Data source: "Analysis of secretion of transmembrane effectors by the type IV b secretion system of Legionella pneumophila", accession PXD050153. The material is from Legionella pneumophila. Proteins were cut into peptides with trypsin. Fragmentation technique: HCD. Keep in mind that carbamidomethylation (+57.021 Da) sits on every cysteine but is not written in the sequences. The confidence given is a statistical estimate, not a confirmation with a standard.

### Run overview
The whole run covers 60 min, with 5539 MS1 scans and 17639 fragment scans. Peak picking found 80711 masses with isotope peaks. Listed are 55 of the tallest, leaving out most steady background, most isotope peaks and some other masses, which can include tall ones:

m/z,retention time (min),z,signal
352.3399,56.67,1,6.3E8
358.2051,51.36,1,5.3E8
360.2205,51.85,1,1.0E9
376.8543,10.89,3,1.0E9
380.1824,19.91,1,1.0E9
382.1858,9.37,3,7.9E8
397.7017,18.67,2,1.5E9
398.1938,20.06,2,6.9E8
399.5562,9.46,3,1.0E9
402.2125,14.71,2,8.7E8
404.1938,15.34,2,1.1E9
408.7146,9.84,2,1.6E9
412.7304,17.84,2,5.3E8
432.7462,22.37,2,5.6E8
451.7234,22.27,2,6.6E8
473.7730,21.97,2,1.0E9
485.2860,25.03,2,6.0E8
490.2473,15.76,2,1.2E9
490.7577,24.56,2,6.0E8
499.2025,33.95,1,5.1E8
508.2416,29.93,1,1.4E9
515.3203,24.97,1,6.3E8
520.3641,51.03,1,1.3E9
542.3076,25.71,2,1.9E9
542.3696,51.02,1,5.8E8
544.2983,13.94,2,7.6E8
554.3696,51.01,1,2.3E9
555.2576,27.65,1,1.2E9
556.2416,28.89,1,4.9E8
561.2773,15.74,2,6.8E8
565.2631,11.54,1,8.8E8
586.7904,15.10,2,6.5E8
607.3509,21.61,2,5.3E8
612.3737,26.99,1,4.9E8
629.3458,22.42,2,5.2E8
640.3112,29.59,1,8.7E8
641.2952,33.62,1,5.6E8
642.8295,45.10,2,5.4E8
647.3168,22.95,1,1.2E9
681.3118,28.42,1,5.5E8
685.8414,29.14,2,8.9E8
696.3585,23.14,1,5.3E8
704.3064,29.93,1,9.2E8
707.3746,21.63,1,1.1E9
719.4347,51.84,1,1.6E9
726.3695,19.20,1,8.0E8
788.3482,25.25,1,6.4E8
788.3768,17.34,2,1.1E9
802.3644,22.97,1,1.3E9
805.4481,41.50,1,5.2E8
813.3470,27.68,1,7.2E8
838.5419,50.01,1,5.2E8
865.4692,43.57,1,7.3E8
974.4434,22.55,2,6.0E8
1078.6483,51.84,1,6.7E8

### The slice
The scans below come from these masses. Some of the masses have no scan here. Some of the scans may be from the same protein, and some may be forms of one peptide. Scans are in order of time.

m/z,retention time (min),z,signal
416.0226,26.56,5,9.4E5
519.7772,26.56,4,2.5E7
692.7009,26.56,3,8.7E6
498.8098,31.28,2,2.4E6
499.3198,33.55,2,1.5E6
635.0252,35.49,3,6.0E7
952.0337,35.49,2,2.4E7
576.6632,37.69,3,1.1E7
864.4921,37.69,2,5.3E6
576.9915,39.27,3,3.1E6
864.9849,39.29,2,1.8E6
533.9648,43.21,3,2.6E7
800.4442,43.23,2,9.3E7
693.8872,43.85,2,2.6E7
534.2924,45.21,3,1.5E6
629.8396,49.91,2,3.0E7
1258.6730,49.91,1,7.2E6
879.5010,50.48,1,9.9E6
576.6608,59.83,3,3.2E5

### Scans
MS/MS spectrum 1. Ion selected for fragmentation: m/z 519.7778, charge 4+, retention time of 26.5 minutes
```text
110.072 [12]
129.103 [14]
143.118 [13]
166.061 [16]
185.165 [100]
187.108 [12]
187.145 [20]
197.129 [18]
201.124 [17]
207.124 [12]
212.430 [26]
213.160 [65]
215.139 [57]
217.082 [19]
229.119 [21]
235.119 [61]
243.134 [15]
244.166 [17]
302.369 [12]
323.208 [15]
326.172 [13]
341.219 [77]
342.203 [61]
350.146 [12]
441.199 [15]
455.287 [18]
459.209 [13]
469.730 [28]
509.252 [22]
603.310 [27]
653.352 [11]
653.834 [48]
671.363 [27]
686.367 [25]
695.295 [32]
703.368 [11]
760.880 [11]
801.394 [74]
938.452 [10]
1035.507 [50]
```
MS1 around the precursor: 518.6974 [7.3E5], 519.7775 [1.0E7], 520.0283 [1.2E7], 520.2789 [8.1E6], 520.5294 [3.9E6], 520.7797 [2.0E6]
Shortlist:
1. IVEITDVTGIPHN(+0.98)GCKPPK | 0.99
Protein: Small ribosomal subunit protein uS11 (rpsK, Q5ZYM0)
Identified fragments: 185.17 [a2], 341.22 [y3], 801.39 [y7], 213.16 [b2], 235.12 [internal PH], 342.20 [b3], 215.14 [internal IT], 1035.51 [y9], 653.83 [y12^2], 695.30 [internal PHN(+0.98)GCK], 469.73 [y8^2], 671.36 [b6], 603.31 [y11^2], 686.37 [y6], 229.12 [internal VE], 187.15 [internal IT-28], 217.08 [internal TD], 197.13 [internal IT-18], 455.29 [b4], 201.12 [internal VT], 244.17 [y2], 323.21 [y3-18], 243.13 [internal EI], 129.10 [y1-18], 459.21 [internal EITD], 207.12 [internal PH-28], 110.07 [H immonium], 350.15 [internal PHN(+0.98)], 653.35 [b6-18], 703.37 [y13^2], 760.88 [y14^2], 938.45 [y8]

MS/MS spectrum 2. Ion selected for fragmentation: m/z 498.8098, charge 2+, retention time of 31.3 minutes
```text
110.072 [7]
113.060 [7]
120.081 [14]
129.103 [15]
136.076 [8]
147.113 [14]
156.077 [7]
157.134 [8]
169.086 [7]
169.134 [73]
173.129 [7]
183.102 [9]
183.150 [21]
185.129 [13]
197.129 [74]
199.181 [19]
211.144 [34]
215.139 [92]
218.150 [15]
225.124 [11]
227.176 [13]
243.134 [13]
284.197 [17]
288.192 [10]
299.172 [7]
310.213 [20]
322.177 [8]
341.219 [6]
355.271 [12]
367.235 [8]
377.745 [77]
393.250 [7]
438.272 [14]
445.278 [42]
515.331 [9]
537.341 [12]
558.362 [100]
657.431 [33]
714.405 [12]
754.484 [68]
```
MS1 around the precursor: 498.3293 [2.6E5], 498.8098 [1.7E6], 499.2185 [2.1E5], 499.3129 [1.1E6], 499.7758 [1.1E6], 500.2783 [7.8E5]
Shortlist:
1. ELPVIGAVAK | 0.99
Protein: DUF808 domain-containing protein (JBJ86_07140, A0AAN5PHL3)
Identified fragments: 558.36 [y6], 215.14 [a2], 377.75 [y8^2], 197.13 [internal PV], 169.13 [internal PV-28], 754.48 [y8], 445.28 [y5], 211.14 [internal LP], 657.43 [y7], 183.15 [internal LP-28], 310.21 [internal LPV], 129.10 [y1-18], 218.15 [y2], 147.11 [y1], 438.27 [internal PVIGA], 243.13 [b2], 537.34 [internal PVIGAV], 225.12 [b2-18], 367.24 [internal PVIG], 322.18 [b3-18], 299.17 [internal GAVA], 341.22 [internal VIGA]

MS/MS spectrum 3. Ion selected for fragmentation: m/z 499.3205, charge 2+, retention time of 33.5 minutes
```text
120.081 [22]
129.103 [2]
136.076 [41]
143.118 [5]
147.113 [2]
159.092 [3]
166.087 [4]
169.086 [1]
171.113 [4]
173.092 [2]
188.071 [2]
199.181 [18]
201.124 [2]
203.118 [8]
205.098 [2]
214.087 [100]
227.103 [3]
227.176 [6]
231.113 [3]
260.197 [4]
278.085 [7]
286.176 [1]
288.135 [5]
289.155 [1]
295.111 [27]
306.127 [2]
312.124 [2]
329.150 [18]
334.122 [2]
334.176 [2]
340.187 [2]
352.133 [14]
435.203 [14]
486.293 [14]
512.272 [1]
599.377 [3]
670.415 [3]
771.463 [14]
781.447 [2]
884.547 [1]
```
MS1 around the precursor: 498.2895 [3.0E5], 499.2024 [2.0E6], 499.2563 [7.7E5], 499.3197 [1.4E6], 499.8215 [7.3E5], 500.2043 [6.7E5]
Shortlist:
1. LLTALPEIK | 0.99
Protein: Saccharopine dehydrogenase family protein (JBJ86_01915, A0A2S6F8L1)
Identified fragments: 199.18 [a2], 771.46 [y7], 486.29 [y4], 227.18 [b2], 260.20 [y2], 599.38 [y5], 670.42 [y6], 129.10 [y1-18], 147.11 [y1], 884.55 [y8]

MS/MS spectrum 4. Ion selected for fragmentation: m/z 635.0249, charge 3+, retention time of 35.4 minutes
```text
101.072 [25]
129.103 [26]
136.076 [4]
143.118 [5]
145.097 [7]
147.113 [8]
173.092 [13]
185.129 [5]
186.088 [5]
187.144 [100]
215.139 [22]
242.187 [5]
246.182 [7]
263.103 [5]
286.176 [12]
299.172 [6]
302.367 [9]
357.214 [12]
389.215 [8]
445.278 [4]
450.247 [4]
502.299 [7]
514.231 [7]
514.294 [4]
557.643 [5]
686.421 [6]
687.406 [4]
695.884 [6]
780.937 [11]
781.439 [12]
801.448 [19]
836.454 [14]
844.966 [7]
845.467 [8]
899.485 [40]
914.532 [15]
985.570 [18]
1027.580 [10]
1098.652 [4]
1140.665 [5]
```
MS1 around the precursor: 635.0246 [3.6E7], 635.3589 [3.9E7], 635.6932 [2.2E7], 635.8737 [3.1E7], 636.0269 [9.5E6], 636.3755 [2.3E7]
Shortlist:
1. TLQGLSYLKPDELAQVK | 0.99
Protein: Phasin family protein (JBJ86_08120, A0AAN5PJ90)
Identified fragments: 187.14 [a2], 899.49 [y8], 129.10 [y1-18], 101.07 [Q immonium], 215.14 [b2], 836.45 [y15-17^2], 781.44 [y14^2 isotope], 357.21 [y3-17], 780.94 [y14^2], 1027.58 [y9], 845.47 [y15^2 isotope], 147.11 [y1], 844.97 [y15^2], 246.18 [y2], 695.88 [y12^2], 299.17 [internal LQG], 242.19 [internal LK], 1140.67 [y10], 186.09 [internal QG], 185.13 [internal LA], 687.41 [y6], 136.08 [Y immonium], 514.29 [y9^2], 450.25 [y8^2], 445.28 [y4]
Probably co-isolated: TAIAIDAIINQK, 2+, precursor 635.87. Ions: 173.09 [b2], 286.18 [b3], 389.22 [y3], 502.30 [y4], 686.42 [y6], 801.45 [y7], 914.53 [y8], 985.57 [y9], 1098.65 [y10]

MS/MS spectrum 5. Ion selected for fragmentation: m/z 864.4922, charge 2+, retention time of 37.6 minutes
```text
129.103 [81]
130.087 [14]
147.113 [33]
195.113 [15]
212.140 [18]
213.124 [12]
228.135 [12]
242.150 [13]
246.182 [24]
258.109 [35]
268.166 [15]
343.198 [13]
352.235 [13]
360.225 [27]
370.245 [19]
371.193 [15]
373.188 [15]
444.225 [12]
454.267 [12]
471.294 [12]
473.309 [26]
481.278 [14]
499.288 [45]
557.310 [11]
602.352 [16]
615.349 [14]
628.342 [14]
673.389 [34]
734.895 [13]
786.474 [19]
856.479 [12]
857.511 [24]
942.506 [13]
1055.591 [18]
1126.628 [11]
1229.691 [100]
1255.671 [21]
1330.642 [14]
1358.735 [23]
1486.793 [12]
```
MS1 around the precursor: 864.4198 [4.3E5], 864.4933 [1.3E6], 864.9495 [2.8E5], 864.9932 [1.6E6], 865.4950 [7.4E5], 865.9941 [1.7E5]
Shortlist:
1. KIQEPFQAIAELNVK | 0.99
Protein: Phasin family protein (JBJ86_08120, A0AAN5PJ90)
Identified fragments: 1229.69 [y11], 129.10 [y1-18], 499.29 [b4], 258.11 [internal QE], 673.39 [y6], 147.11 [y1], 360.23 [y3], 473.31 [y4], 857.51 [y8], 246.18 [y2], 1358.74 [y12], 1255.67 [b11], 370.25 [b3], 786.47 [y7], 1055.59 [b9], 602.35 [y5], 371.19 [internal IQE], 373.19 [internal PFQ], 628.34 [b11^2], 615.35 [y11^2], 481.28 [b4-18], 130.09 [y1-17], 242.15 [internal IQ], 734.90 [y13-18^2], 942.51 [b8], 343.20 [y3-17], 352.24 [b3-18], 228.14 [internal LN], 444.23 [internal PFQA], 471.29 [a4], 1486.79 [y13], 1126.63 [b10], 557.31 [internal PFQAI]

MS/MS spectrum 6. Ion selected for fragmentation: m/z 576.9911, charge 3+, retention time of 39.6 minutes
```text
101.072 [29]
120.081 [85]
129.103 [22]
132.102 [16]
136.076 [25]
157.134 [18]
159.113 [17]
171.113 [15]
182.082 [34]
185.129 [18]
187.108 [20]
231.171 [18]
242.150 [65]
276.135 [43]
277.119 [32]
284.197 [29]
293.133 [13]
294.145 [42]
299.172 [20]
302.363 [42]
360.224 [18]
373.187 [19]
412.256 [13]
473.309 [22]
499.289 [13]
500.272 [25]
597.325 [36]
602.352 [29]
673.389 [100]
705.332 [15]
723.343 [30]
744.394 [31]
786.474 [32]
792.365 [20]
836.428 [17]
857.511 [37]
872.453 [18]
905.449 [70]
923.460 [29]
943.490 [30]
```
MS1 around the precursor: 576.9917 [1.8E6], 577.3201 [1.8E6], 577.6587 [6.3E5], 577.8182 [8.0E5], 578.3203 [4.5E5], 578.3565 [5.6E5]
Against scan 5, the neutral mass is about 0.98 Da heavier. Shared peaks include that scan's y3, y4, y5, y6, y7 and y8. Moved by the same mass: scan 5's b4 to 500.27, b8 to 943.49.
Shortlist:
1. KIQ(+0.98)EPFQAIAELNVK | 0.90
Protein: Phasin family protein (JBJ86_08120, A0AAN5PJ90)
Identified fragments: 673.39 [y6], 120.08 [F immonium], 857.51 [y8], 597.33 [b5], 786.47 [y7], 744.39 [b6], 943.49 [b8], 101.07 [Q immonium], 602.35 [y5], 500.27 [b4], 473.31 [y4], 129.10 [y1-18], 373.19 [internal PFQ], 360.22 [y3], 872.45 [b7]

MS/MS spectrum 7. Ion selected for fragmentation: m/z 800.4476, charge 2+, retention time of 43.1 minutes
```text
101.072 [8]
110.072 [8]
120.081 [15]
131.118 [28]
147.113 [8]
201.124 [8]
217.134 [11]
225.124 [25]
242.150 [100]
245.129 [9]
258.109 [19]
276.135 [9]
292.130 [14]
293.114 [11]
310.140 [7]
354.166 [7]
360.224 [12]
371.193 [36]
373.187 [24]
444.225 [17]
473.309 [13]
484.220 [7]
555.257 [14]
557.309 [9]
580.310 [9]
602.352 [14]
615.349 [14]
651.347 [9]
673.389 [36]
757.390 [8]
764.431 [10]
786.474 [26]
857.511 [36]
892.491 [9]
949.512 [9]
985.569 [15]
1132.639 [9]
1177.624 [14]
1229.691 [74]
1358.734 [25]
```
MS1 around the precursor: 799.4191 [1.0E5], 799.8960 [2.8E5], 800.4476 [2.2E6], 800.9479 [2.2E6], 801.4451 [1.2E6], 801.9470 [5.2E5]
Compared with scan 5, this peptide measures about 128.09 Da lighter. The peaks in common include scan 5's y4, y5, y6, y7, y8, y11, y11^2 and y12. Moved by the same mass: that scan's b3 to 242.15 (b2 here), b4 to 371.19 (b3 here).
Shortlist:
1. IQEPFQAIAELNVK | 0.90
Protein: Phasin family protein (JBJ86_08120, A0AAN5PJ90)
Identified fragments: 242.15 [b2], 1229.69 [y11], 673.39 [y6], 857.51 [y8], 371.19 [b3], 786.47 [y7], 1358.73 [y12], 225.12 [b2-17], 373.19 [internal PFQ], 258.11 [internal QE], 444.23 [internal PFQA], 120.08 [F immonium], 985.57 [y9], 602.35 [y5], 615.35 [y11^2], 473.31 [y4], 360.22 [y3], 217.13 [internal PF-28], 557.31 [internal PFQAI], 245.13 [internal PF], 276.14 [internal FQ], 1132.64 [y10], 101.07 [Q immonium], 147.11 [y1], 354.17 [b3-17]

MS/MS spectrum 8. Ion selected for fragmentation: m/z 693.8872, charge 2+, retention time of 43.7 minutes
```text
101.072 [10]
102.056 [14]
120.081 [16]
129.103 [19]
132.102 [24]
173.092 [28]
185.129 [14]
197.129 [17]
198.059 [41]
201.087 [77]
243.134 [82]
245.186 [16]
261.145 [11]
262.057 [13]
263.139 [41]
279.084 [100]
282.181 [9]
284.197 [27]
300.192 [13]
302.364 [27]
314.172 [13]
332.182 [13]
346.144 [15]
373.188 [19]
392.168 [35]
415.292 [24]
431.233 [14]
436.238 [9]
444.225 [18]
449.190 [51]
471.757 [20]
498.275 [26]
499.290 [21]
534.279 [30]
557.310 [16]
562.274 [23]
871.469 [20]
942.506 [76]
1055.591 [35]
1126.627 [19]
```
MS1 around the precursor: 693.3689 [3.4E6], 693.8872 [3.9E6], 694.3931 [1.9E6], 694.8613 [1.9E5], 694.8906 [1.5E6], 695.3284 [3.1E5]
Relative to scan 5, this peptide measures about 341.21 Da lighter. The peaks in common include scan 5's b4, b8, b9 and b10. Moved by the same mass: that scan's y4 to 132.10 (y1 here), y5 to 261.15 (y2 here), y6 to 332.18 (y3 here).
Shortlist:
1. KIQEPFQAIAEL | 0.99
Protein: Phasin family protein (JBJ86_08120, A0AAN5PJ90)
Identified fragments: 243.13 [y2-18], 942.51 [b8], 1055.59 [b9], 132.10 [y1], 499.29 [b4], 471.76 [b8^2], 871.47 [b7], 1126.63 [b10], 373.19 [internal PFQ], 444.23 [internal PFQA], 120.08 [F immonium], 557.31 [internal PFQAI], 102.06 [E immonium], 314.17 [y3-18], 332.18 [y3], 261.15 [y2], 101.07 [Q immonium], 436.24 [b7^2]

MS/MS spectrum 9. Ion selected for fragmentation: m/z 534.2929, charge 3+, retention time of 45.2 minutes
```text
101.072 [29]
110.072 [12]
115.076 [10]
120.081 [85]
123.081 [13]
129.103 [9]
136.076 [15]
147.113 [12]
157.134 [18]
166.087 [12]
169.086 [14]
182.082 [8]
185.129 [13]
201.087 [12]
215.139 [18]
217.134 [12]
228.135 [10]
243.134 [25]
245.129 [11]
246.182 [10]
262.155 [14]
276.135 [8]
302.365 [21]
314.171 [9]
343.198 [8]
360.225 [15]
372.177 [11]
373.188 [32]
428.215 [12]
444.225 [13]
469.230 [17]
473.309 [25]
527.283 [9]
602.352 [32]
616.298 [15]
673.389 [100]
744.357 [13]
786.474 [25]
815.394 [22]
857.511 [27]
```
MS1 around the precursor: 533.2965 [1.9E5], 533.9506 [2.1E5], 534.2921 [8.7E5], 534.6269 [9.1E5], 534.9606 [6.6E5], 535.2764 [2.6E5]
Relative to scan 7, this peptide measures about 0.98 Da heavier. Recurring here: scan 7's y1, y3, y4, y5, y6, y7 and y8. Shifted by that mass: that scan's b2 to 243.13, b3 to 372.18.
Shortlist:
1. IQ(+0.98)EPFQAIAELNVK | 0.98
Protein: Phasin family protein (JBJ86_08120, A0AAN5PJ90)
Identified fragments: 673.39 [y6], 120.08 [F immonium], 602.35 [y5], 373.19 [internal PFQ], 101.07 [Q immonium], 857.51 [y8], 473.31 [y4], 786.47 [y7], 243.13 [b2], 815.39 [b7], 157.13 [internal AI-28], 215.14 [a2], 469.23 [b4], 360.23 [y3], 616.30 [b5], 185.13 [internal AI], 744.36 [b6], 444.23 [internal PFQA], 201.09 [internal AE], 217.13 [internal PF-28], 428.22 [internal AELN], 147.11 [y1], 372.18 [b3], 245.13 [internal PF], 228.14 [internal LN], 246.18 [y2], 314.17 [internal IAE], 129.10 [y1-18], 276.14 [internal FQ], 343.20 [y3-17]

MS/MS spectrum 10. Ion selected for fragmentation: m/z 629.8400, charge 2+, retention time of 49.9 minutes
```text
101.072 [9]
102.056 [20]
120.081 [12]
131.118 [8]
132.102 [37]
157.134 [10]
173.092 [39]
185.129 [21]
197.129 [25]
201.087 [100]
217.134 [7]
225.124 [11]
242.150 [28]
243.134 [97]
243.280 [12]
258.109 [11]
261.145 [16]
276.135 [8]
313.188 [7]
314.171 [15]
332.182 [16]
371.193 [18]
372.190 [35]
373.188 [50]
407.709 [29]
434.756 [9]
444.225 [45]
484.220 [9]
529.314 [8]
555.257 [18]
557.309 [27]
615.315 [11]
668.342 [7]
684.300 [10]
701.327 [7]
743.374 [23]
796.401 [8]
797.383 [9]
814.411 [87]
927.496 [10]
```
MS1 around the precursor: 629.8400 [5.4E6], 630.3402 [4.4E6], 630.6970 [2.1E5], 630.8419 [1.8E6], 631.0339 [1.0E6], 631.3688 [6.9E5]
Compared with scan 8, this peptide measures about 128.09 Da lighter. Recurring here: scan 8's y1, y2 and y3. Moved by the same mass: that scan's b4 to 371.19 (b3 here), b7 to 743.37 (b6 here), b8 to 814.41 (b7 here), b9 to 927.50 (b8 here).
Shortlist:
1. IQEPFQAIAEL | 0.99
Protein: Phasin family protein (JBJ86_08120, A0AAN5PJ90)
Identified fragments: 201.09 [internal AE], 243.13 [y2-18], 814.41 [b7], 373.19 [internal PFQ], 444.23 [internal PFQA], 173.09 [internal AE-28], 132.10 [y1], 242.15 [b2], 557.31 [internal PFQAI], 743.37 [b6], 185.13 [internal AI], 102.06 [E immonium], 371.19 [b3], 332.18 [y3], 261.15 [y2], 314.17 [y3-18], 120.08 [F immonium], 225.12 [b2-17], 258.11 [internal QE], 615.32 [b5], 157.13 [internal AI-28], 927.50 [b8], 101.07 [Q immonium], 797.38 [b7-17], 276.14 [internal FQ], 796.40 [b7-18], 313.19 [internal QAI]

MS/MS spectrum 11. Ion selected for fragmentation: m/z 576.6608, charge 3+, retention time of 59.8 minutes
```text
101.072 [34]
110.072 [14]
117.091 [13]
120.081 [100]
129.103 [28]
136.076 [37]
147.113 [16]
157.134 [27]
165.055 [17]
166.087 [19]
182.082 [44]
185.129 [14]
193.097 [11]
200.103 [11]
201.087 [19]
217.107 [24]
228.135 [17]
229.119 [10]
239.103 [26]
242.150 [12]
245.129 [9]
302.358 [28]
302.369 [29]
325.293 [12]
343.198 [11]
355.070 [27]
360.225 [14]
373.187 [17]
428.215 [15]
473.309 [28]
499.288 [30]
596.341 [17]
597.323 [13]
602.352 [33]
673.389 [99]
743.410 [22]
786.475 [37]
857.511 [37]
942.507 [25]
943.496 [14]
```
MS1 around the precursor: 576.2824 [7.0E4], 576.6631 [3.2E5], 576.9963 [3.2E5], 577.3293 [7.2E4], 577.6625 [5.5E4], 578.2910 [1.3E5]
The same neutral mass as scan 5, at another charge, but 22 min later. Shared peaks include scan 5's b8, y1, y3, y4, y5, y6, y7 and y8.
Shortlist:
1. KIQEPFQAIAELNVK | 0.99
Protein: Phasin family protein (JBJ86_08120, A0AAN5PJ90)
Identified fragments: 120.08 [F immonium], 673.39 [y6], 857.51 [y8], 786.48 [y7], 101.07 [Q immonium], 602.35 [y5], 499.29 [b4], 129.10 [y1-18], 473.31 [y4], 157.13 [internal AI-28], 942.51 [b8], 743.41 [b6], 201.09 [internal AE], 228.14 [internal LN], 373.19 [internal PFQ], 596.34 [b5], 147.11 [y1], 428.22 [internal AELN], 360.23 [y3], 185.13 [internal AI], 242.15 [internal IQ], 343.20 [y3-17], 200.10 [internal QA], 245.13 [internal PF]

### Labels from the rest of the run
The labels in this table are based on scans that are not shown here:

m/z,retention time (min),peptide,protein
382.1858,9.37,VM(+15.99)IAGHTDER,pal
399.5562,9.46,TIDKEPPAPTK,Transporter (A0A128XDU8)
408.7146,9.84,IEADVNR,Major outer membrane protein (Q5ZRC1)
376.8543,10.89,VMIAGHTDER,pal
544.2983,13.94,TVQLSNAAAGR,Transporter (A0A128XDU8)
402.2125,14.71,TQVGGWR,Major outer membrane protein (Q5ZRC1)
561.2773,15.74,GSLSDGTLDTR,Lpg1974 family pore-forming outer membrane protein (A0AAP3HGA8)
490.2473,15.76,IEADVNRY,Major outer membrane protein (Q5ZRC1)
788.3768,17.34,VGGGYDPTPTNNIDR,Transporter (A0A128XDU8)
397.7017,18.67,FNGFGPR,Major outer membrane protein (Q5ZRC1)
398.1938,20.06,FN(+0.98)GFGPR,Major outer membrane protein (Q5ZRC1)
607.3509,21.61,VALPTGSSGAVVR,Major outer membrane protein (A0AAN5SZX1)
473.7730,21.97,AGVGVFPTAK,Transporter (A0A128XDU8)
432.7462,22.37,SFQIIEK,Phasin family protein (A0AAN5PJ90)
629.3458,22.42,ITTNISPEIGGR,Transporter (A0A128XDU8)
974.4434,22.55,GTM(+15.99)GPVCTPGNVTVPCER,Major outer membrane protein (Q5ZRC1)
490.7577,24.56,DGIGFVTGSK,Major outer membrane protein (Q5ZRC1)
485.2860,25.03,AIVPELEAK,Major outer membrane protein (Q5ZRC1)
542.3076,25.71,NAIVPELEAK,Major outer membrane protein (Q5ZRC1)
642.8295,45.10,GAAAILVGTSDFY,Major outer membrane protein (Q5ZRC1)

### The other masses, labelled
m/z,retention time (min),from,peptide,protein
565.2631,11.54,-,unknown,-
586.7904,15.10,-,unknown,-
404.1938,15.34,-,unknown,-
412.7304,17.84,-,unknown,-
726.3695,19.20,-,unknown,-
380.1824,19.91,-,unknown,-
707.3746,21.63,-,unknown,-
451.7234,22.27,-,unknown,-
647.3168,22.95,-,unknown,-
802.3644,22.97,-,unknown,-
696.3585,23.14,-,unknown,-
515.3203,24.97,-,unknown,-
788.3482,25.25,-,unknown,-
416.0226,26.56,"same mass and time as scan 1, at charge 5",IVEITDVTGIPHN(+0.98)GCKPPK,rpsK
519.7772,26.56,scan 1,IVEITDVTGIPHN(+0.98)GCKPPK,rpsK
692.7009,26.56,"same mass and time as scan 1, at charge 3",IVEITDVTGIPHN(+0.98)GCKPPK,rpsK
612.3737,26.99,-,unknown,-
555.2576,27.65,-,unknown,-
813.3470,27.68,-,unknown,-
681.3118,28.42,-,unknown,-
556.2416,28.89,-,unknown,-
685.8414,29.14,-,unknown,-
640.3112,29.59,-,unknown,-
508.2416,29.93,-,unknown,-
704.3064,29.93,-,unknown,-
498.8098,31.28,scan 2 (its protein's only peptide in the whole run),ELPVIGAVAK,DUF808 domain-containing protein (A0AAN5PHL3) (rests on one peptide)
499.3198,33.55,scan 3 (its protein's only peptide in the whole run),LLTALPEIK,Saccharopine dehydrogenase family protein (A0A2S6F8L1) (rests on one peptide)
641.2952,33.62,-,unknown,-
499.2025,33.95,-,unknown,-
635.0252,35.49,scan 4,TLQGLSYLKPDELAQVK,Phasin family protein (A0AAN5PJ90)
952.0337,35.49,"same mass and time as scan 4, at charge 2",TLQGLSYLKPDELAQVK,Phasin family protein (A0AAN5PJ90)
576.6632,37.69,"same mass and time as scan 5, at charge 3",KIQEPFQAIAELNVK,Phasin family protein (A0AAN5PJ90)
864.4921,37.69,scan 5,KIQEPFQAIAELNVK,Phasin family protein (A0AAN5PJ90)
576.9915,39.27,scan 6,KIQ(+0.98)EPFQAIAELNVK,Phasin family protein (A0AAN5PJ90)
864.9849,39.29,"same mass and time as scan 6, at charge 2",KIQ(+0.98)EPFQAIAELNVK,Phasin family protein (A0AAN5PJ90)
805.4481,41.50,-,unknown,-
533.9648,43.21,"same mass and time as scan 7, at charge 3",IQEPFQAIAELNVK,Phasin family protein (A0AAN5PJ90)
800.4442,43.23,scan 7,IQEPFQAIAELNVK,Phasin family protein (A0AAN5PJ90)
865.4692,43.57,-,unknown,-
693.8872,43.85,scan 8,KIQEPFQAIAEL,Phasin family protein (A0AAN5PJ90)
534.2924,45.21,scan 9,IQ(+0.98)EPFQAIAELNVK,Phasin family protein (A0AAN5PJ90)
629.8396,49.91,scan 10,IQEPFQAIAEL,Phasin family protein (A0AAN5PJ90)
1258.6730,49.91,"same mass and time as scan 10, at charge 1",IQEPFQAIAEL,Phasin family protein (A0AAN5PJ90)
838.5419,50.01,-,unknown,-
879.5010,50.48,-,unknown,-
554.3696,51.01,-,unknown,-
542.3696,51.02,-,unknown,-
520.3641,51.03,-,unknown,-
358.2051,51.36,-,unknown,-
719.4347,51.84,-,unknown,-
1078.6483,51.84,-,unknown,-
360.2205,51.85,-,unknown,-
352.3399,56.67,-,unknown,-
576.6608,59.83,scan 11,KIQEPFQAIAELNVK,Phasin family protein (A0AAN5PJ90)

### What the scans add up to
- Scans 4, 5, 6, 7, 8, 9, 10 and 11: 5 peptides of Phasin family protein (JBJ86_08120, A0AAN5PJ90). These scans cover residues 36-67 of its 118 residues.